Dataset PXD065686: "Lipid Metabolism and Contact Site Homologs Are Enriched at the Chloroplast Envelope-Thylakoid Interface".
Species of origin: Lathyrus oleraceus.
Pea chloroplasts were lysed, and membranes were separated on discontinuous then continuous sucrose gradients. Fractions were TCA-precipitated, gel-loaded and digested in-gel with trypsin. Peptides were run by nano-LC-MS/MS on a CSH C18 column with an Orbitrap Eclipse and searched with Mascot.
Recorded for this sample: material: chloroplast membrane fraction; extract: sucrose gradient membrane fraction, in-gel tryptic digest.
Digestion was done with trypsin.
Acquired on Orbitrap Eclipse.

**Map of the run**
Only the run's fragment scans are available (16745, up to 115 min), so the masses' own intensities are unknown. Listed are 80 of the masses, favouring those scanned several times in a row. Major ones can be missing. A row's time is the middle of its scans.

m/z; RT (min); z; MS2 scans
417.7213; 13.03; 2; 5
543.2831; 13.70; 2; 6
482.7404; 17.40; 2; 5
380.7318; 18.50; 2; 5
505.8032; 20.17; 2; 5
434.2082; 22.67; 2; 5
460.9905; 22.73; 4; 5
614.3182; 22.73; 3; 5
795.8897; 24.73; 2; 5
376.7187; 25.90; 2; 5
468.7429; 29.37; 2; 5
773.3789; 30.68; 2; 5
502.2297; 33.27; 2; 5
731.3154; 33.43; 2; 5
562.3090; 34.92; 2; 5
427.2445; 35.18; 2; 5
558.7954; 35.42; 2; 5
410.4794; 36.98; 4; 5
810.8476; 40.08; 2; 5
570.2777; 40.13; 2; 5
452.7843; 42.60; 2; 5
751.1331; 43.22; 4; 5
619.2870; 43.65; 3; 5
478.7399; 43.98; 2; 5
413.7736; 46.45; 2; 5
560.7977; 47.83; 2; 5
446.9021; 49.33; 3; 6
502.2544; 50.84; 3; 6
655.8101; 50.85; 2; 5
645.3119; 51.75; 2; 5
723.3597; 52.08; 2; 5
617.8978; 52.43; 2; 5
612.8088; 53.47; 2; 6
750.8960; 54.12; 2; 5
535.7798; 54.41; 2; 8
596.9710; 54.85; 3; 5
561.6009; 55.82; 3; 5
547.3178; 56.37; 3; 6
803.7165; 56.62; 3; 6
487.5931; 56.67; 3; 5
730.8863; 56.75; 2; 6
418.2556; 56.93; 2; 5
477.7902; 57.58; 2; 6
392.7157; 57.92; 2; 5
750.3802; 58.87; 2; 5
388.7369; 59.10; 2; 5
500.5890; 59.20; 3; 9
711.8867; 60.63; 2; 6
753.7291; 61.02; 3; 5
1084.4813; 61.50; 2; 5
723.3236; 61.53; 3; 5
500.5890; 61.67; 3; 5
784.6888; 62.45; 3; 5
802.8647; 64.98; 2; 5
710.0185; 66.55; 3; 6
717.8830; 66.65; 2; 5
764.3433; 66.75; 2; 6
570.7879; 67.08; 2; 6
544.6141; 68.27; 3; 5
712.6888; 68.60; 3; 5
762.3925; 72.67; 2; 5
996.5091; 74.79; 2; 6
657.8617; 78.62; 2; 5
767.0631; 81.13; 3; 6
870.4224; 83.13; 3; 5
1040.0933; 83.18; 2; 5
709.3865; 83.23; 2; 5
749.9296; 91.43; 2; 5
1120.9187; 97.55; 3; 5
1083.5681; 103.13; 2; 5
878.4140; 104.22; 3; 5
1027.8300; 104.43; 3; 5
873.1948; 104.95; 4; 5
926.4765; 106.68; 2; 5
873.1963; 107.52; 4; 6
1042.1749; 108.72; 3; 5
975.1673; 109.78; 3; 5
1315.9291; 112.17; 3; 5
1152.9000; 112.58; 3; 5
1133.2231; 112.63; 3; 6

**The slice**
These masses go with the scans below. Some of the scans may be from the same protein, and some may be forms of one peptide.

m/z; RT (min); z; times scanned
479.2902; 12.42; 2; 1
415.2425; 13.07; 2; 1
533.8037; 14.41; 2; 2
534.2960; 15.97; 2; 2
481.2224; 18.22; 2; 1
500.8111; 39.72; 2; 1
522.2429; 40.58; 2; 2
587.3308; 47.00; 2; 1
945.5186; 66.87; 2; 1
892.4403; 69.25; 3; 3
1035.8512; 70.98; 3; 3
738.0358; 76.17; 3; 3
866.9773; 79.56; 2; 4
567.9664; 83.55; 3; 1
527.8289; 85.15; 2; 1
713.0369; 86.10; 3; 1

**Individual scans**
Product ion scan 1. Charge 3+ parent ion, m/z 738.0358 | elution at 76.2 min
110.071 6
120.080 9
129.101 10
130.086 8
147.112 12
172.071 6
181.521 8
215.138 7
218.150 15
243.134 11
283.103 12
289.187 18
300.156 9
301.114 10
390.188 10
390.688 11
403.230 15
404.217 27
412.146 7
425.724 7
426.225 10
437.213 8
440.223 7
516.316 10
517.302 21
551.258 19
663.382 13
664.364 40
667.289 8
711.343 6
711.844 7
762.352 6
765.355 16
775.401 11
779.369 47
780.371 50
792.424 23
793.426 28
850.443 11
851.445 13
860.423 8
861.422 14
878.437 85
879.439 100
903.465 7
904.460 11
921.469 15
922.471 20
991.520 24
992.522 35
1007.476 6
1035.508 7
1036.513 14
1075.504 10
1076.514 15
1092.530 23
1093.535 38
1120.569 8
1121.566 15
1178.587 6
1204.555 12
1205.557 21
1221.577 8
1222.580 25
Candidates: no peptide assigned
A peptide near this m/z would explain some peaks: LGEHNIDVLEGNEQFINAAK, charge 3, m/z 737.70; its peaks: y1+ 147.11, y2+ 218.15, y3+ 289.19, b3+ 300.16, y4+ 403.23, b4+ 437.21, y5+ 516.32, b5+ 551.26, y6+ 663.38, b7+ 779.37, b8+ 878.44, b9+ 991.52, b10+ 1120.57

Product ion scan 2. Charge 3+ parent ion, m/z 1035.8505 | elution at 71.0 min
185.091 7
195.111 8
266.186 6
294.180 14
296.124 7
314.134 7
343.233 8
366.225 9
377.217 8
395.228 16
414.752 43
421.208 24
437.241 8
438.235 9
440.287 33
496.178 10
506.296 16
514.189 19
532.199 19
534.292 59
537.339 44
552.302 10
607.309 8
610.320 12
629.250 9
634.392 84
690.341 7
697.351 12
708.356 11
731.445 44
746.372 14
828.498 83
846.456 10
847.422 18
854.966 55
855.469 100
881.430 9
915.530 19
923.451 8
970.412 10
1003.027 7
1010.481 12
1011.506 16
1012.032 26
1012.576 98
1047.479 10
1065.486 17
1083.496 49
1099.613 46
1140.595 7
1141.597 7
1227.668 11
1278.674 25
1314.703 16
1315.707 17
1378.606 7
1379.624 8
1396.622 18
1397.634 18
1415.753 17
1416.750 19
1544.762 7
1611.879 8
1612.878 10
Candidates:
  SGSGSSSPPPEIPDTPPVTSQSPSPPPPPPVK as its M+1 isotope (prob. 85%)
  something else (prob. 15%)
Identified fragments:
185.091 7 SP internal
195.111 8 PP internal
266.186 6 unknown
294.180 14 PPV internal
296.124 7 PDT-H2O internal
314.134 7 PDT internal
343.233 8 y3+
366.225 9 y7++
377.217 8 unknown
395.228 16 TPPV internal
414.752 43 y8++
421.208 24 PPPE internal
437.241 8 PPEI internal
438.235 9 unknown
440.287 33 y4+
496.178 10 unknown
506.296 16 unknown
514.189 19 unknown
532.199 19 b7-H2O+
534.292 59 PPPEI internal
537.339 44 y5+
552.302 10 unknown
607.309 8 PDTPPV internal
610.320 12 PPVTSQ internal
629.250 9 b8-H2O+
634.392 84 y6+
690.341 7 unknown
697.351 12 unknown
708.356 11 unknown
731.445 44 y7+
746.372 14 unknown
828.498 83 y8+
846.456 10 y17-NH3++
847.422 18 unknown
854.966 55 y17++
855.469 100 y17++ isotope
881.430 9 unknown
915.530 19 y9+
923.451 8 unknown
970.412 10 b11+
1003.027 7 unknown
1010.481 12 unknown
1011.506 16 unknown
1012.032 26 unknown
1012.576 98 y10+
1047.479 10 unknown
1065.486 17 b12-H2O+
1083.496 49 b12+
1099.613 46 y11+
1140.595 7 unknown
1141.597 7 unknown
1227.668 11 y12+
1278.674 25 unknown
1314.703 16 y13+
1315.707 17 y13+ isotope
1378.606 7 b15-H2O+
1379.624 8 unknown
1396.622 18 b15+
1397.634 18 b15+ isotope
1415.753 17 y14+
1416.750 19 y14+ isotope
1544.762 7 unknown
1611.879 8 y16+
1612.878 10 y16+ isotope

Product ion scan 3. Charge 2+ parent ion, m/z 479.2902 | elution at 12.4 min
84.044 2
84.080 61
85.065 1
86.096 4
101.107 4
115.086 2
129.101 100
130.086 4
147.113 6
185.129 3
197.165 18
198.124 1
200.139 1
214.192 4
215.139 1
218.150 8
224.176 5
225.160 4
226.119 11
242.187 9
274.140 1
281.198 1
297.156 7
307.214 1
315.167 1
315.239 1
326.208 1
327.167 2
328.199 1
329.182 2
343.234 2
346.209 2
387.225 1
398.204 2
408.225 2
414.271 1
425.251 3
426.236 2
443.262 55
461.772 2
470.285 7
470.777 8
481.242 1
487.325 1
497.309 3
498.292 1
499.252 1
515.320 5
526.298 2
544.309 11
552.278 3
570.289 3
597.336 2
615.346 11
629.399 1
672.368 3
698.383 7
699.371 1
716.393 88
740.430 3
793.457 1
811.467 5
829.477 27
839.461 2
Candidates:
  KITATPQAK (prob. 99%)
Identified fragments:
84.044 2 immonium Q-NH3
84.080 61 immonium K-NH3
85.065 1 unknown
86.096 4 immonium L/I
101.107 4 a1+
115.086 2 unknown
129.101 100 y1-H2O+
130.086 4 y1-NH3+
147.113 6 y1+
185.129 3 unknown
197.165 18 unknown
198.124 1 PQ-CO internal
200.139 1 y2-H2O+
214.192 4 a2+
215.139 1 IT internal
218.150 8 y2+
224.176 5 b2-H2O+
225.160 4 b2-NH3+
226.119 11 PQ internal
242.187 9 b2+
274.140 1 TAT internal
281.198 1 unknown
297.156 7 PQA internal
307.214 1 unknown
315.167 1 unknown
315.239 1 a3+
326.208 1 b3-NH3+
327.167 2 TPQ internal
328.199 1 y3-H2O+
329.182 2 y3-NH3+
343.234 2 b3+
346.209 2 y3+
387.225 1 ITAT internal
398.204 2 ATPQ internal
408.225 2 unknown
414.271 1 b4+
425.251 3 y4-H2O+
426.236 2 y4-NH3+
443.262 55 y4+
461.772 2 unknown
470.285 7 prec-H2O++
470.777 8 prec-NH3++
481.242 1 unknown
487.325 1 a5+
497.309 3 b5-H2O+
498.292 1 b5-NH3+
499.252 1 unknown
515.320 5 b5+
526.298 2 y5-H2O+
544.309 11 y5+
552.278 3 unknown
570.289 3 unknown
597.336 2 y6-H2O+
615.346 11 y6+
629.399 1 unknown
672.368 3 unknown
698.383 7 y7-H2O+
699.371 1 y7-NH3+
716.393 88 y7+
740.430 3 b7+
793.457 1 b8-H2O+
811.467 5 b8+
829.477 27 y8+
839.461 2 unknown

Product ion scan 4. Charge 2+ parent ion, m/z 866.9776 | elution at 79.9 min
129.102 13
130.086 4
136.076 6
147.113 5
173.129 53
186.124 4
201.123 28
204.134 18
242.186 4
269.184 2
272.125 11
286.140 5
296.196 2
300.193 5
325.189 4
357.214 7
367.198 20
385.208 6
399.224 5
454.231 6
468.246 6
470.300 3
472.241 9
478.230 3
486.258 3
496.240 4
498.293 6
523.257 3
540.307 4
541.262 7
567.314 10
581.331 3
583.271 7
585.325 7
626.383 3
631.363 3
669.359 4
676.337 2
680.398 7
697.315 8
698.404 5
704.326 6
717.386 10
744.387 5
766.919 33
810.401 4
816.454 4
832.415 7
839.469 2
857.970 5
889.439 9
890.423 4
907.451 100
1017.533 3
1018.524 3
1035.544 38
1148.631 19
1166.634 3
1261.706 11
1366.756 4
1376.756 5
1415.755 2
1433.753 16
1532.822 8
Candidates:
  TVVGDLLKPLNSEYGK (prob. 99%)
Identified fragments:
129.102 13 y1-H2O+
130.086 4 y1-NH3+
136.076 6 immonium Y
147.113 5 y1+
173.129 53 a2+
186.124 4 y2-H2O+
201.123 28 b2+
204.134 18 y2+
242.186 4 LK internal
269.184 2 unknown
272.125 11 VGD internal
286.140 5 GDL internal
296.196 2 unknown
300.193 5 b3+
325.189 4 PLN internal
357.214 7 b4+
367.198 20 y3+
385.208 6 VGDL internal
399.224 5 GDLL internal
454.231 6 y8++
468.246 6 unknown
470.300 3 DLLK internal
472.241 9 b5+
478.230 3 y4-H2O+
486.258 3 unknown
496.240 4 y4+
498.293 6 unknown
523.257 3 unknown
540.307 4 unknown
541.262 7 PLNSE internal
567.314 10 b6-H2O+
581.331 3 unknown
583.271 7 y5+
585.325 7 b6+
626.383 3 unknown
631.363 3 y11++
669.359 4 unknown
676.337 2 unknown
680.398 7 b7-H2O+
697.315 8 y6+
698.404 5 b7+
704.326 6 PLNSEY internal
717.386 10 y13++
744.387 5 unknown
766.919 33 y14++
810.401 4 y7+
816.454 4 y15++
832.415 7 unknown
839.469 2 unknown
857.970 5 prec-H2O++
889.439 9 y8-H2O+
890.423 4 y8-NH3+
907.451 100 y8+
1017.533 3 y9-H2O+
1018.524 3 y9-NH3+
1035.544 38 y9+
1148.631 19 y10+
1166.634 3 unknown
1261.706 11 y11+
1366.756 4 b13+
1376.756 5 y12+
1415.755 2 y13-H2O+
1433.753 16 y13+
1532.822 8 y14+

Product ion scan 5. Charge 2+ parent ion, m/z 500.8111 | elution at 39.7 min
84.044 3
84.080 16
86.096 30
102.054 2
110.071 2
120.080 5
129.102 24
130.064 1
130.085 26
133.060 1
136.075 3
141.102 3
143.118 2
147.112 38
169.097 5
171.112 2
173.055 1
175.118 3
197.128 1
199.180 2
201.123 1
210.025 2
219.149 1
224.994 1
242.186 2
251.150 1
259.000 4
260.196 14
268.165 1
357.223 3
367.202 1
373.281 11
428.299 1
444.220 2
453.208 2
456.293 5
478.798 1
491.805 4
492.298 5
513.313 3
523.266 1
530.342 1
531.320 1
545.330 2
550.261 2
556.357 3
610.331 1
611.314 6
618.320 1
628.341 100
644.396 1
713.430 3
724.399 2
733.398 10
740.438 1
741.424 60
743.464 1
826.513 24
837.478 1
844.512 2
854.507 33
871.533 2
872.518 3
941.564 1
Candidates:
  RTVVGDLLK (prob. 99%)
Identified fragments:
84.044 3 unknown
84.080 16 immonium K-NH3
86.096 30 immonium L/I
102.054 2 unknown
110.071 2 unknown
120.080 5 unknown
129.102 24 y1-H2O+
130.064 1 unknown
130.085 26 y1-NH3+
133.060 1 unknown
136.075 3 unknown
141.102 3 unknown
143.118 2 unknown
147.112 38 y1+
169.097 5 unknown
171.112 2 unknown
173.055 1 GD internal
175.118 3 unknown
197.128 1 unknown
199.180 2 unknown
201.123 1 TV internal
210.025 2 unknown
219.149 1 unknown
224.994 1 unknown
242.186 2 y2-H2O+
251.150 1 unknown
259.000 4 unknown
260.196 14 y2+
268.165 1 unknown
357.223 3 b3+
367.202 1 unknown
373.281 11 y3+
428.299 1 a4+
444.220 2 unknown
453.208 2 unknown
456.293 5 b4+
478.798 1 unknown
491.805 4 prec-H2O++
492.298 5 prec-NH3++
513.313 3 b5+
523.266 1 unknown
530.342 1 unknown
531.320 1 unknown
545.330 2 y5+
550.261 2 unknown
556.357 3 unknown
610.331 1 b6-H2O+
611.314 6 b6-NH3+
618.320 1 unknown
628.341 100 b6+
644.396 1 y6+
713.430 3 a7+
724.399 2 b7-NH3+
733.398 10 unknown
740.438 1 unknown
741.424 60 b7+
743.464 1 y7+
826.513 24 a8+
837.478 1 b8-NH3+
844.512 2 y8+
854.507 33 b8+
871.533 2 unknown
872.518 3 unknown
941.564 1 unknown

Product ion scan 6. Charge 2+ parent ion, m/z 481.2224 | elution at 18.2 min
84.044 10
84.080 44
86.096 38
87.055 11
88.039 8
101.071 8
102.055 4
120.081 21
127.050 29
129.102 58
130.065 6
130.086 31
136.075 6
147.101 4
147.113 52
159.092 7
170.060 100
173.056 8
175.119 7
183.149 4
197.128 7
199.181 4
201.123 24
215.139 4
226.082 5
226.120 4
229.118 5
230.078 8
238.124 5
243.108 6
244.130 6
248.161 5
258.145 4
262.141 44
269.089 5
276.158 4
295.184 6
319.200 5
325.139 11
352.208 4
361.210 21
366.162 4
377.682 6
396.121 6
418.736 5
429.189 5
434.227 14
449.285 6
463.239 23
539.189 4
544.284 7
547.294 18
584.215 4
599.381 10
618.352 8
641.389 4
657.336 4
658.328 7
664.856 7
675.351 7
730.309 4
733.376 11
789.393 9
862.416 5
Candidates:
  GDNQWVDK (prob. 99%)
Identified fragments:
84.044 10 immonium Q-NH3
84.080 44 immonium K-NH3
86.096 38 unknown
87.055 11 immonium N
88.039 8 immonium D
101.071 8 immonium Q
102.055 4 unknown
120.081 21 unknown
127.050 29 unknown
129.102 58 y1-H2O+
130.065 6 unknown
130.086 31 y1-NH3+
136.075 6 unknown
147.101 4 unknown
147.113 52 y1+
159.092 7 immonium W
170.060 100 unknown
173.056 8 b2+
175.119 7 unknown
183.149 4 unknown
197.128 7 unknown
199.181 4 unknown
201.123 24 unknown
215.139 4 unknown
226.082 5 unknown
226.120 4 unknown
229.118 5 unknown
230.078 8 unknown
238.124 5 unknown
243.108 6 unknown
244.130 6 y2-H2O+
248.161 5 unknown
258.145 4 unknown
262.141 44 y2+
269.089 5 b3-H2O+
276.158 4 unknown
295.184 6 unknown
319.200 5 unknown
325.139 11 unknown
352.208 4 unknown
361.210 21 y3+
366.162 4 unknown
377.682 6 unknown
396.121 6 unknown
418.736 5 unknown
429.189 5 NQW internal
434.227 14 unknown
449.285 6 unknown
463.239 23 unknown
539.189 4 unknown
544.284 7 unknown
547.294 18 y4+
584.215 4 b5-NH3+
599.381 10 unknown
618.352 8 unknown
641.389 4 unknown
657.336 4 y5-H2O+
658.328 7 y5-NH3+
664.856 7 unknown
675.351 7 y5+
730.309 4 unknown
733.376 11 unknown
789.393 9 y6+
862.416 5 unknown

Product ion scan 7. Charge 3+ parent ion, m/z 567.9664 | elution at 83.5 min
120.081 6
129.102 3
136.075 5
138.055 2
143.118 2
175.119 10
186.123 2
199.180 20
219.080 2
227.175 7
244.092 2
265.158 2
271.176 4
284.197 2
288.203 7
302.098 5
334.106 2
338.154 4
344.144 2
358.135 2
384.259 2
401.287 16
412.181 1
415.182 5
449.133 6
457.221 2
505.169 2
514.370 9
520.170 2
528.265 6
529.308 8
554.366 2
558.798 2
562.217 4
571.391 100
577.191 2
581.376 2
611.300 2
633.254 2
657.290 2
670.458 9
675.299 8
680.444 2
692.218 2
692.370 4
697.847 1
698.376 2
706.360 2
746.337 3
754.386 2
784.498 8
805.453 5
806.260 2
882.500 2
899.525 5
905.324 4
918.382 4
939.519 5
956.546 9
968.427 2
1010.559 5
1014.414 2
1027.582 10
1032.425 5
Candidates:
  ILDDAM[Oxidation]AGDNVGLLLR (prob. 99%)
Identified fragments:
120.081 6 unknown
129.102 3 unknown
136.075 5 unknown
138.055 2 unknown
143.118 2 unknown
175.119 10 y1+
186.123 2 unknown
199.180 20 a2+
219.080 2 AM[Oxidation] internal
227.175 7 b2+
244.092 2 AGD internal
265.158 2 unknown
271.176 4 y2-NH3+
284.197 2 GLL internal
288.203 7 y2+
302.098 5 DDA internal
334.106 2 DAM[Oxidation] internal
338.154 4 unknown
344.144 2 LDD internal
358.135 2 AGDN internal
384.259 2 y3-NH3+
401.287 16 y3+
412.181 1 unknown
415.182 5 LDDA internal
449.133 6 DDAM[Oxidation] internal
457.221 2 b4+
505.169 2 unknown
514.370 9 y4+
520.170 2 unknown
528.265 6 b5+
529.308 8 unknown
554.366 2 y5-NH3+
558.798 2 unknown
562.217 4 unknown
571.391 100 y5+
577.191 2 unknown
581.376 2 unknown
611.300 2 b6-CH4SO+
633.254 2 unknown
657.290 2 b6-H2O+
670.458 9 y6+
675.299 8 b6+
680.444 2 unknown
692.218 2 unknown
692.370 4 unknown
697.847 1 unknown
698.376 2 unknown
706.360 2 unknown
746.337 3 b7+
754.386 2 unknown
784.498 8 y7+
805.453 5 unknown
806.260 2 unknown
882.500 2 y8-NH3+
899.525 5 y8+
905.324 4 unknown
918.382 4 b9+
939.519 5 y9-NH3+
956.546 9 y9+
968.427 2 b10-CH4SO+
1010.559 5 y10-NH3+
1014.414 2 b10-H2O+
1027.582 10 y10+
1032.425 5 b10+

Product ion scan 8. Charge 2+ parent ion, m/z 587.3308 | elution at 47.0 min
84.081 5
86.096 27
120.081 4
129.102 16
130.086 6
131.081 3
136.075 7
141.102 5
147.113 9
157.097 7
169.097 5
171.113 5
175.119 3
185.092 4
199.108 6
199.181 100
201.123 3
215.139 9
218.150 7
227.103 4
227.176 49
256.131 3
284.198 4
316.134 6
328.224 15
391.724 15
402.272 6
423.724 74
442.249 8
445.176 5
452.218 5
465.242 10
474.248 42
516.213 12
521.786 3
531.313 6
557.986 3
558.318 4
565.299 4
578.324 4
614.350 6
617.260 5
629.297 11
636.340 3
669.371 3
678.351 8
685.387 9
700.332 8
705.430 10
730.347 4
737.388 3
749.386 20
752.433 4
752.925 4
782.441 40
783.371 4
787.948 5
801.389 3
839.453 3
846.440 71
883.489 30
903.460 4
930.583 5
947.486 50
Candidates:
  LITPAM[Oxidation]EALAK (prob. 99%)
Identified fragments:
84.081 5 immonium K-NH3
86.096 27 immonium L/I
120.081 4 unknown
129.102 16 y1-H2O+
130.086 6 y1-NH3+
131.081 3 unknown
136.075 7 unknown
141.102 5 PA-CO internal
147.113 9 y1+
157.097 7 unknown
169.097 5 PA internal
171.113 5 TP-CO internal
175.119 3 unknown
185.092 4 unknown
199.108 6 TP internal
199.181 100 a2+
201.123 3 y2-NH3+
215.139 9 IT internal
218.150 7 y2+
227.103 4 unknown
227.176 49 b2+
256.131 3 unknown
284.198 4 unknown
316.134 6 PAM[Oxidation] internal
328.224 15 b3+
391.724 15 y8-CH4SO++
402.272 6 y4+
423.724 74 y8++
442.249 8 y9-CH4SO++
445.176 5 PAM[Oxidation]E internal
452.218 5 unknown
465.242 10 y9-H2O++
474.248 42 y9++
516.213 12 PAM[Oxidation]EA internal
521.786 3 y10-H2O++
531.313 6 y5+
557.986 3 unknown
558.318 4 unknown
565.299 4 unknown
578.324 4 prec-H2O++
614.350 6 y6-CH4SO+
617.260 5 unknown
629.297 11 PAM[Oxidation]EAL internal
636.340 3 unknown
669.371 3 unknown
678.351 8 y6+
685.387 9 y7-CH4SO+
700.332 8 unknown
705.430 10 unknown
730.347 4 unknown
737.388 3 unknown
749.386 20 y7+
752.433 4 unknown
752.925 4 unknown
782.441 40 y8-CH4SO+
783.371 4 unknown
787.948 5 unknown
801.389 3 unknown
839.453 3 unknown
846.440 71 y8+
883.489 30 y9-CH4SO+
903.460 4 unknown
930.583 5 unknown
947.486 50 y9+

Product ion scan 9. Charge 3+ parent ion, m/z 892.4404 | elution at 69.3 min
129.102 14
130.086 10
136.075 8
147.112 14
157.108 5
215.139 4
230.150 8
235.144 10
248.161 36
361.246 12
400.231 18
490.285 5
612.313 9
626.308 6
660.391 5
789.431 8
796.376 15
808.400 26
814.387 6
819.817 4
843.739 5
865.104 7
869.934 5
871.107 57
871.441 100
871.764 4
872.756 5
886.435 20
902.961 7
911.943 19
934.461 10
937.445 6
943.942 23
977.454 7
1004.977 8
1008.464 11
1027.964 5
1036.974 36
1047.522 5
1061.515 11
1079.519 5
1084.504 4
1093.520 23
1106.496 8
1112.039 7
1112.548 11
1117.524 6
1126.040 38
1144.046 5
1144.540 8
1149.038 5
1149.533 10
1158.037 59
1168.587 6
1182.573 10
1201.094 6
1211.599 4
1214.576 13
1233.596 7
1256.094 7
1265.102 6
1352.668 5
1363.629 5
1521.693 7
Candidates:
  RPIYYDEGTRPM[Oxidation]LYDEGLEITK (prob. 99%)
Identified fragments:
129.102 14 y1-H2O+
130.086 10 y1-NH3+
136.075 8 immonium Y
147.112 14 y1+
157.108 5 unknown
215.139 4 IT internal
230.150 8 y2-H2O+
235.144 10 unknown
248.161 36 y2+
361.246 12 y3+
400.231 18 unknown
490.285 5 y4+
612.313 9 unknown
626.308 6 b10++
660.391 5 y6+
789.431 8 y7+
796.376 15 b13-NH3++
808.400 26 b6+
814.387 6 unknown
819.817 4 unknown
843.739 5 unknown
865.104 7 unknown
869.934 5 y15++
871.107 57 prec-CH4SO+++
871.441 100 prec-CH4SO+++ isotope
871.764 4 unknown
872.756 5 unknown
886.435 20 b14++
902.961 7 unknown
911.943 19 unknown
934.461 10 y16++
937.445 6 b7+
943.942 23 b15++
977.454 7 b8-NH3+
1004.977 8 unknown
1008.464 11 b16++
1027.964 5 b17-H2O++
1036.974 36 b17++
1047.522 5 unknown
1061.515 11 unknown
1079.519 5 unknown
1084.504 4 b18-H2O++
1093.520 23 b18++
1106.496 8 unknown
1112.039 7 unknown
1112.548 11 unknown
1117.524 6 unknown
1126.040 38 unknown
1144.046 5 unknown
1144.540 8 unknown
1149.038 5 b19-H2O++
1149.533 10 b19-NH3++
1158.037 59 b19++
1168.587 6 unknown
1182.573 10 unknown
1201.094 6 unknown
1211.599 4 y20++
1214.576 13 b20++
1233.596 7 b10-H2O+
1256.094 7 b21-H2O++
1265.102 6 b21++
1352.668 5 unknown
1363.629 5 unknown
1521.693 7 unknown

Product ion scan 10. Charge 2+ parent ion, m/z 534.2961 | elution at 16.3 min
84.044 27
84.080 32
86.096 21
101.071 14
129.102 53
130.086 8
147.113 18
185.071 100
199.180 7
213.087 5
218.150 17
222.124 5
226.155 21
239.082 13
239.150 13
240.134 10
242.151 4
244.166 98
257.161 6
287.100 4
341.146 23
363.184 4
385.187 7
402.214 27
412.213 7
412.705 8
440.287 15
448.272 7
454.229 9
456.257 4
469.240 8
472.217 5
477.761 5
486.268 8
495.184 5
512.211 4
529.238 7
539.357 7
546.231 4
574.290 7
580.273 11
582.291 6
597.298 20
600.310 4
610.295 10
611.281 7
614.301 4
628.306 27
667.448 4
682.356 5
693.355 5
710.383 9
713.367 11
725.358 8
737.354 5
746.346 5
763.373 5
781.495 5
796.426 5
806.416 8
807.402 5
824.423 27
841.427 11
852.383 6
Candidates:
  GN[Deamidated]NNKVPVPK (prob. 90%)
  GNN[Deamidated]NKVPVPK (prob. 5%)
Identified fragments, taking the likeliest candidate:
84.044 27 unknown
84.080 32 immonium K-NH3
86.096 21 unknown
101.071 14 unknown
129.102 53 y1-H2O+
130.086 8 y1-NH3+
147.113 18 y1+
185.071 100 unknown
199.180 7 unknown
213.087 5 unknown
218.150 17 unknown
222.124 5 unknown
226.155 21 y2-H2O+
239.082 13 unknown
239.150 13 unknown
240.134 10 unknown
242.151 4 unknown
244.166 98 y2+
257.161 6 unknown
287.100 4 b3+
341.146 23 unknown
363.184 4 b7++
385.187 7 unknown
402.214 27 unknown
412.213 7 unknown
412.705 8 unknown
440.287 15 y4+
448.272 7 y8++
454.229 9 unknown
456.257 4 NNKV internal
469.240 8 unknown
472.217 5 N[Deamidated]NNK internal
477.761 5 unknown
486.268 8 unknown
495.184 5 unknown
512.211 4 b5-NH3+
529.238 7 b5+
539.357 7 y5+
546.231 4 unknown
574.290 7 unknown
580.273 11 unknown
582.291 6 unknown
597.298 20 unknown
600.310 4 a6+
610.295 10 b6-H2O+
611.281 7 b6-NH3+
614.301 4 unknown
628.306 27 b6+
667.448 4 y6+
682.356 5 unknown
693.355 5 unknown
710.383 9 unknown
713.367 11 unknown
725.358 8 b7+
737.354 5 unknown
746.346 5 unknown
763.373 5 unknown
781.495 5 y7+
796.426 5 unknown
806.416 8 b8-H2O+
807.402 5 b8-NH3+
824.423 27 b8+
841.427 11 unknown
852.383 6 unknown

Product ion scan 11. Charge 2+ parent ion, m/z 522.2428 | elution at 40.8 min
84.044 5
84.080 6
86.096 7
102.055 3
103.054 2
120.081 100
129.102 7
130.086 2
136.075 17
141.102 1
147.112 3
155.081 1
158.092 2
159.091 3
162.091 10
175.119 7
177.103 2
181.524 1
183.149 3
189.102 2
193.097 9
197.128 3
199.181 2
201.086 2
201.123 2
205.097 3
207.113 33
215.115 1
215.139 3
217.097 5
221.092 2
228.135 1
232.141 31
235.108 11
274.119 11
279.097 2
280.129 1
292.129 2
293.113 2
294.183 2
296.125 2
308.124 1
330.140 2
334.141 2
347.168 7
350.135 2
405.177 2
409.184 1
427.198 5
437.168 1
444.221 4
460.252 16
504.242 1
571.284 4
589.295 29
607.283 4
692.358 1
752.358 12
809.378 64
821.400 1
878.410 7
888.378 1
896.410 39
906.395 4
Candidates:
  FSGYELDGR (prob. 99%)
Identified fragments:
84.044 5 immonium E-H2O
84.080 6 unknown
86.096 7 immonium L/I
102.055 3 immonium E
103.054 2 unknown
120.081 100 immonium F
129.102 7 unknown
130.086 2 unknown
136.075 17 immonium Y
141.102 1 unknown
147.112 3 unknown
155.081 1 unknown
158.092 2 y1-NH3+
159.091 3 unknown
162.091 10 unknown
175.119 7 y1+
177.103 2 unknown
181.524 1 unknown
183.149 3 unknown
189.102 2 unknown
193.097 9 GY-CO internal
197.128 3 unknown
199.181 2 unknown
201.086 2 unknown
201.123 2 unknown
205.097 3 unknown
207.113 33 a2+
215.115 1 y2-NH3+
215.139 3 unknown
217.097 5 b2-H2O+
221.092 2 GY internal
228.135 1 unknown
232.141 31 y2+
235.108 11 b2+
274.119 11 b3-H2O+
279.097 2 unknown
280.129 1 unknown
292.129 2 b3+
293.113 2 YE internal
294.183 2 unknown
296.125 2 unknown
308.124 1 SGY internal
330.140 2 y3-NH3+
334.141 2 unknown
347.168 7 y3+
350.135 2 GYE internal
405.177 2 unknown
409.184 1 unknown
427.198 5 unknown
437.168 1 SGYE internal
444.221 4 unknown
460.252 16 y4+
504.242 1 unknown
571.284 4 y5-H2O+
589.295 29 y5+
607.283 4 unknown
692.358 1 unknown
752.358 12 y6+
809.378 64 y7+
821.400 1 unknown
878.410 7 unknown
888.378 1 unknown
896.410 39 y8+
906.395 4 unknown

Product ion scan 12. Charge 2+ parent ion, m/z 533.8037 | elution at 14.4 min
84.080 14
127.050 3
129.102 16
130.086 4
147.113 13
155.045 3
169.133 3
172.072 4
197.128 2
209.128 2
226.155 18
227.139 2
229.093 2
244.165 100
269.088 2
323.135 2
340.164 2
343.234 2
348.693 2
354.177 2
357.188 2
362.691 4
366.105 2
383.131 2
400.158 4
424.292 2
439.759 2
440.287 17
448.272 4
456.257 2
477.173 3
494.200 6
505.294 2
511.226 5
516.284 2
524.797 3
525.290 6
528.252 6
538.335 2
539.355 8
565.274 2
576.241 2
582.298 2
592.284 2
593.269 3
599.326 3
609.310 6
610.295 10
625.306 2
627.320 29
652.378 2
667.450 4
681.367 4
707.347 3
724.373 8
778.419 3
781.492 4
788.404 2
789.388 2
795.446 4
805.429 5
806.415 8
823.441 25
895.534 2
Compared with scan 10, this peptide measures about 0.98 Da lighter. The peaks in common include that scan's y1+, y2+, y4+, y5+, y6+, y7+ and y8++. Shifted by that mass, divided by the ion's charge: scan 10's b5+ to 528.25, b6+ to 627.32, b7+ to 724.37, b7++ to 362.69, b8+ to 823.44.
Candidates:
  GNNNKVPVPK (prob. 99%)
Identified fragments:
84.080 14 immonium K-NH3
127.050 3 unknown
129.102 16 y1-H2O+
130.086 4 y1-NH3+
147.113 13 y1+
155.045 3 b2-NH3+
169.133 3 VP-CO internal
172.072 4 b2+
197.128 2 VP internal
209.128 2 unknown
226.155 18 y2-H2O+
227.139 2 y2-NH3+
229.093 2 NN internal
244.165 100 y2+
269.088 2 b3-NH3+
323.135 2 unknown
340.164 2 unknown
343.234 2 y3+
348.693 2 unknown
354.177 2 b7-NH3++
357.188 2 NNK internal
362.691 4 b7++
366.105 2 unknown
383.131 2 b4-NH3+
400.158 4 b4+
424.292 2 KVPV internal
439.759 2 y8-NH3++
440.287 17 y4+
448.272 4 y8++
456.257 2 NNKV internal
477.173 3 unknown
494.200 6 unknown
505.294 2 y9++
511.226 5 b5-NH3+
516.284 2 unknown
524.797 3 prec-H2O++
525.290 6 prec-NH3++
528.252 6 b5+
538.335 2 unknown
539.355 8 y5+
565.274 2 unknown
576.241 2 unknown
582.298 2 unknown
592.284 2 unknown
593.269 3 unknown
599.326 3 a6+
609.310 6 b6-H2O+
610.295 10 b6-NH3+
625.306 2 unknown
627.320 29 b6+
652.378 2 unknown
667.450 4 y6+
681.367 4 unknown
707.347 3 b7-NH3+
724.373 8 b7+
778.419 3 unknown
781.492 4 y7+
788.404 2 unknown
789.388 2 unknown
795.446 4 a8+
805.429 5 b8-H2O+
806.415 8 b8-NH3+
823.441 25 b8+
895.534 2 y8+

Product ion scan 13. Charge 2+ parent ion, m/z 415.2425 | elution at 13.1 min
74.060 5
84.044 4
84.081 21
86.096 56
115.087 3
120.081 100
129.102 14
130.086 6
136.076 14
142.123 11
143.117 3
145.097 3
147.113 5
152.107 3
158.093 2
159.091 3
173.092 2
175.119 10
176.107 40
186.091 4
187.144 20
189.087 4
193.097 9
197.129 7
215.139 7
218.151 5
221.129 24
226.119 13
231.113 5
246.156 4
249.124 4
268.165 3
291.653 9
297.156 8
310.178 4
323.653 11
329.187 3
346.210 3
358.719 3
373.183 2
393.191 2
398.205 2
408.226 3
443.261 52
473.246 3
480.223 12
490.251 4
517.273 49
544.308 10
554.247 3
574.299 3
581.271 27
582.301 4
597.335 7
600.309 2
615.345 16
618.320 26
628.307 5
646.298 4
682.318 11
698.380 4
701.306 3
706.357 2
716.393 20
Relative to scan 3, this peptide measures about 128.10 Da lighter. The peaks in common include scan 3's y1+, y2+, y3+, y4+, y5+, y6+ and y7+. Shifted by that mass: scan 3's b3+ to 215.14 (b2+ here).
Candidates:
  ITATPQAK (prob. 99%)
Identified fragments:
74.060 5 immonium T
84.044 4 immonium Q-NH3
84.081 21 immonium K-NH3
86.096 56 immonium L/I
115.087 3 unknown
120.081 100 unknown
129.102 14 y1-H2O+
130.086 6 y1-NH3+
136.076 14 unknown
142.123 11 unknown
143.117 3 unknown
145.097 3 unknown
147.113 5 y1+
152.107 3 unknown
158.093 2 unknown
159.091 3 unknown
173.092 2 unknown
175.119 10 unknown
176.107 40 unknown
186.091 4 unknown
187.144 20 a2+
189.087 4 unknown
193.097 9 unknown
197.129 7 b2-H2O+
215.139 7 b2+
218.151 5 y2+
221.129 24 unknown
226.119 13 unknown
231.113 5 unknown
246.156 4 unknown
249.124 4 unknown
268.165 3 b3-H2O+
291.653 9 unknown
297.156 8 PQA internal
310.178 4 unknown
323.653 11 unknown
329.187 3 unknown
346.210 3 y3+
358.719 3 unknown
373.183 2 unknown
393.191 2 unknown
398.205 2 ATPQ internal
408.226 3 unknown
443.261 52 y4+
473.246 3 unknown
480.223 12 unknown
490.251 4 unknown
517.273 49 unknown
544.308 10 y5+
554.247 3 unknown
574.299 3 unknown
581.271 27 unknown
582.301 4 unknown
597.335 7 y6-H2O+
600.309 2 unknown
615.345 16 y6+
618.320 26 unknown
628.307 5 unknown
646.298 4 unknown
682.318 11 unknown
698.380 4 y7-H2O+
701.306 3 unknown
706.357 2 unknown
716.393 20 y7+

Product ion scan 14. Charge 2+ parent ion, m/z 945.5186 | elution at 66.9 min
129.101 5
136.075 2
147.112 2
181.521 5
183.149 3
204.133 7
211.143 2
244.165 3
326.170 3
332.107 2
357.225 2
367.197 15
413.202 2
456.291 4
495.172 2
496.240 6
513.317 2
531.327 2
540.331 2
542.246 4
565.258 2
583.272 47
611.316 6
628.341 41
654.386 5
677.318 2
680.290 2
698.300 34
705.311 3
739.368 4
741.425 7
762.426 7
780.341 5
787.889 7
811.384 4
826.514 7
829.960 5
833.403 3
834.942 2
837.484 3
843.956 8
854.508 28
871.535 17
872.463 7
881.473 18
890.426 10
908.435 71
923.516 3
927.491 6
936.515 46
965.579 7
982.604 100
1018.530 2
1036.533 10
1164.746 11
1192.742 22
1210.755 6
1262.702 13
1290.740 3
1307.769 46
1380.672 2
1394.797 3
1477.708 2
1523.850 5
Against scan 4, this peptide measures about 157.08 Da heavier. The peaks in common include scan 4's y1+, y2+, y3+, y4+ and y5+. Moved by the same mass: that scan's b13+ to 1523.85 (b14+ here).
Candidates:
  RTVVGDLLKPLN[Deamidated]SEYGK (prob. 99%)
Identified fragments:
129.101 5 y1-H2O+
136.075 2 immonium Y
147.112 2 y1+
181.521 5 unknown
183.149 3 PL-CO internal
204.133 7 y2+
211.143 2 PL internal
244.165 3 unknown
326.170 3 PLN[Deamidated] internal
332.107 2 N[Deamidated]SE internal
357.225 2 b3+
367.197 15 y3+
413.202 2 PLN[Deamidated]S internal
456.291 4 b4+
495.172 2 N[Deamidated]SEY internal
496.240 6 y4+
513.317 2 b5+
531.327 2 b10-H2O++
540.331 2 b10++
542.246 4 PLN[Deamidated]SE internal
565.258 2 y5-H2O+
583.272 47 y5+
611.316 6 b6-NH3+
628.341 41 b6+
654.386 5 b12++
677.318 2 unknown
680.290 2 y6-H2O+
698.300 34 y6+
705.311 3 PLN[Deamidated]SEY internal
739.368 4 unknown
741.425 7 b7+
762.426 7 b14++
780.341 5 unknown
787.889 7 unknown
811.384 4 y7+
826.514 7 a8+
829.960 5 unknown
833.403 3 unknown
834.942 2 unknown
837.484 3 b8-NH3+
843.956 8 b15++
854.508 28 b8+
871.535 17 unknown
872.463 7 b16++
881.473 18 unknown
890.426 10 y8-H2O+
908.435 71 y8+
923.516 3 unknown
927.491 6 unknown
936.515 46 prec-H2O++
965.579 7 b9-NH3+
982.604 100 b9+
1018.530 2 y9-H2O+
1036.533 10 y9+
1164.746 11 a11+
1192.742 22 b11+
1210.755 6 unknown
1262.702 13 y11+
1290.740 3 b12-NH3+
1307.769 46 b12+
1380.672 2 unknown
1394.797 3 b13+
1477.708 2 unknown
1523.850 5 b14+

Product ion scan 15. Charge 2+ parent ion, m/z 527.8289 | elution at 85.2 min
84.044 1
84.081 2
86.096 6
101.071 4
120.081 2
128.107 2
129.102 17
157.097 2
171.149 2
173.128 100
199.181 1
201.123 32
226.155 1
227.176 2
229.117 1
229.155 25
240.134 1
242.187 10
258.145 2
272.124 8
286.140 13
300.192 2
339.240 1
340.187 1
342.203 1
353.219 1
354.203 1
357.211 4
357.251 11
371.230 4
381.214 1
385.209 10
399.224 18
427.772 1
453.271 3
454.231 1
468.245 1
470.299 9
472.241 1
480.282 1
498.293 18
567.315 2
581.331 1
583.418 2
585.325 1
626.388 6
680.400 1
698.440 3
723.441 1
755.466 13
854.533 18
Compared with scan 4, the neutral mass is about 678.30 Da lighter. Shared peaks include scan 4's b2+, b3+, b4+, b5+ and b6+. Shifted by that mass: that scan's y8+ to 229.16 (y2+ here), y9+ to 357.25 (y3+ here), y11+ to 583.42 (y5+ here), y13+ to 755.47 (y7+ here), y14+ to 854.53 (y8+ here).
Candidates:
  TVVGDLLKPL (prob. 99%)
Identified fragments:
84.044 1 unknown
84.081 2 immonium K-NH3
86.096 6 immonium L/I
101.071 4 unknown
120.081 2 unknown
128.107 2 unknown
129.102 17 VG-CO internal
157.097 2 VG internal
171.149 2 unknown
173.128 100 a2+
199.181 1 LL-CO internal
201.123 32 b2+
226.155 1 KP internal
227.176 2 LL internal
229.117 1 DL internal
229.155 25 y2+
240.134 1 unknown
242.187 10 LK internal
258.145 2 unknown
272.124 8 VGD internal
286.140 13 GDL internal
300.192 2 b3+
339.240 1 y3-H2O+
340.187 1 unknown
342.203 1 DLL internal
353.219 1 unknown
354.203 1 unknown
357.211 4 b4+
357.251 11 y3+
371.230 4 unknown
381.214 1 unknown
385.209 10 VGDL internal
399.224 18 GDLL internal
427.772 1 y8++
453.271 3 unknown
454.231 1 b5-H2O+
468.245 1 unknown
470.299 9 DLLK internal
472.241 1 b5+
480.282 1 unknown
498.293 18 unknown
567.315 2 b6-H2O+
581.331 1 unknown
583.418 2 y5+
585.325 1 b6+
626.388 6 unknown
680.400 1 b7-H2O+
698.440 3 y6+
723.441 1 unknown
755.466 13 y7+
854.533 18 y8+

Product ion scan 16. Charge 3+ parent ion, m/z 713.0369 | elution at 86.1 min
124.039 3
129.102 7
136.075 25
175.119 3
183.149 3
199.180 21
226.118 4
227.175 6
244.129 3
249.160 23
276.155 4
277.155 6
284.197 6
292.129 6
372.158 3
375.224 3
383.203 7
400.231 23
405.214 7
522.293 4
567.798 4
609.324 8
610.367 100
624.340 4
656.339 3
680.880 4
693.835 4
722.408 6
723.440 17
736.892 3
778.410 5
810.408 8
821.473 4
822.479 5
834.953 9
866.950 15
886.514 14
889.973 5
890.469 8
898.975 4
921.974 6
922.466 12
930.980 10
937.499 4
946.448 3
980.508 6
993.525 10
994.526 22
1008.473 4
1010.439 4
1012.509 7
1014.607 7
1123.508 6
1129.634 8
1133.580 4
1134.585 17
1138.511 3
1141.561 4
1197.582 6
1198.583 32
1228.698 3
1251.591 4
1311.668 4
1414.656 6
Candidates:
  IYQLM[Oxidation]DEVDKYIPIPQR (prob. 99%)
Identified fragments:
124.039 3 unknown
129.102 7 unknown
136.075 25 immonium Y
175.119 3 y1+
183.149 3 unknown
199.180 21 unknown
226.118 4 PQ internal
227.175 6 unknown
244.129 3 DK internal
249.160 23 a2+
276.155 4 unknown
277.155 6 b2+
284.197 6 unknown
292.129 6 YQ internal
372.158 3 unknown
375.224 3 unknown
383.203 7 y3-NH3+
400.231 23 y3+
405.214 7 b3+
522.293 4 unknown
567.798 4 unknown
609.324 8 unknown
610.367 100 y5+
624.340 4 unknown
656.339 3 unknown
680.880 4 unknown
693.835 4 unknown
722.408 6 unknown
723.440 17 unknown
736.892 3 y12++
778.410 5 y13-CH4SO++
810.408 8 y13++
821.473 4 unknown
822.479 5 unknown
834.953 9 y14-CH4SO++
866.950 15 y14++
886.514 14 y7+
889.973 5 unknown
890.469 8 unknown
898.975 4 y15-CH4SO++
921.974 6 y15-H2O++
922.466 12 y15-NH3++
930.980 10 y15++
937.499 4 unknown
946.448 3 unknown
980.508 6 y16-CH4SO++
993.525 10 unknown
994.526 22 unknown
1008.473 4 b8+
1010.439 4 unknown
1012.509 7 y16++
1014.607 7 y8+
1123.508 6 unknown
1129.634 8 y9+
1133.580 4 unknown
1134.585 17 unknown
1138.511 3 unknown
1141.561 4 unknown
1197.582 6 unknown
1198.583 32 unknown
1228.698 3 y10+
1251.591 4 b10+
1311.668 4 unknown
1414.656 6 b11+
Probably mixed in: ILGM[Oxidation]GDVLSFVEK, charge 2, m/z 712.38; its peaks: b2+ 227.18, y2+ 276.16, b3+ 284.20, y3+ 375.22, y4+ 522.29, y5+ 609.32, y6+ 722.41, y7+ 821.47, y9+ 993.53, y11+ 1197.58

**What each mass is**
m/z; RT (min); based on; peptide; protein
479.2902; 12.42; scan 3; KITATPQAK; Dihydrolipoamide acetyltransferase component of pyruvate dehydrogenase complex (A0A9D4WGX6)
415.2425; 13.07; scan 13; ITATPQAK; Dihydrolipoamide acetyltransferase component of pyruvate dehydrogenase complex (A0A9D4WGX6)
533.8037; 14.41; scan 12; GNNNKVPVPK; Uncharacterized protein (A0A9D5B7S8)
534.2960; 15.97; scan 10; GN[Deamidated]NNKVPVPK (site uncertain); Uncharacterized protein (A0A9D5B7S8)
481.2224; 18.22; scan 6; GDNQWVDK; tufA (or a close relative)
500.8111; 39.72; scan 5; RTVVGDLLK; psbH
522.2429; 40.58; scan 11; FSGYELDGR; RNA-binding protein cp31b (A0A9D4XEC0)
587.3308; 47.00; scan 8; LITPAM[Oxidation]EALAK; Thioredoxin domain-containing protein (A0A9D5ABD9)
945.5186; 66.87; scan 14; RTVVGDLLKPLN[Deamidated]SEYGK; psbH
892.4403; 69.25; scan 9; RPIYYDEGTRPM[Oxidation]LYDEGLEITK; Uncharacterized protein (A0A9D5B7S8)
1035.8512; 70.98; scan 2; SGSGSSSPPPEIPDTPPVTSQSPSPPPPPPVK as its M+1 isotope; Dihydrolipoamide acetyltransferase component of pyruvate dehydrogenase complex (A0A9D4WGX6)
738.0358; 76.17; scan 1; no label; -
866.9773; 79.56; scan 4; TVVGDLLKPLNSEYGK; psbH
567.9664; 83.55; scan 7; ILDDAM[Oxidation]AGDNVGLLLR; tufA
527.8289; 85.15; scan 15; TVVGDLLKPL; psbH
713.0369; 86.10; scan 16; IYQLM[Oxidation]DEVDKYIPIPQR; tufA

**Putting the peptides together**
- Scans 2, 3 and 13: 3 peptides of Dihydrolipoamide acetyltransferase component of pyruvate dehydrogenase complex (KIW84_066128, A0A9D4WGX6). These scans cover residues 145-176 and 184-192 of its 482 residues.
- Scans 4, 5, 14 and 15: 4 peptides of Photosystem II reaction center protein H (psbH, D5MAL9). These scans cover residues 16-32 of its 73 residues.
- Scans 6, 7 and 16: 3 peptides of Elongation factor Tu, chloroplastic (tufA, O24310). These scans cover residues 270-294 and 354-369 of its 488 residues. 1 of the peptides could also come from a close relative.
- Scans 9, 10 and 12: 2 peptides of Uncharacterized protein (KIW84_024496, A0A9D5B7S8). These scans cover residues 110-131 and 154-163 of its 172 residues.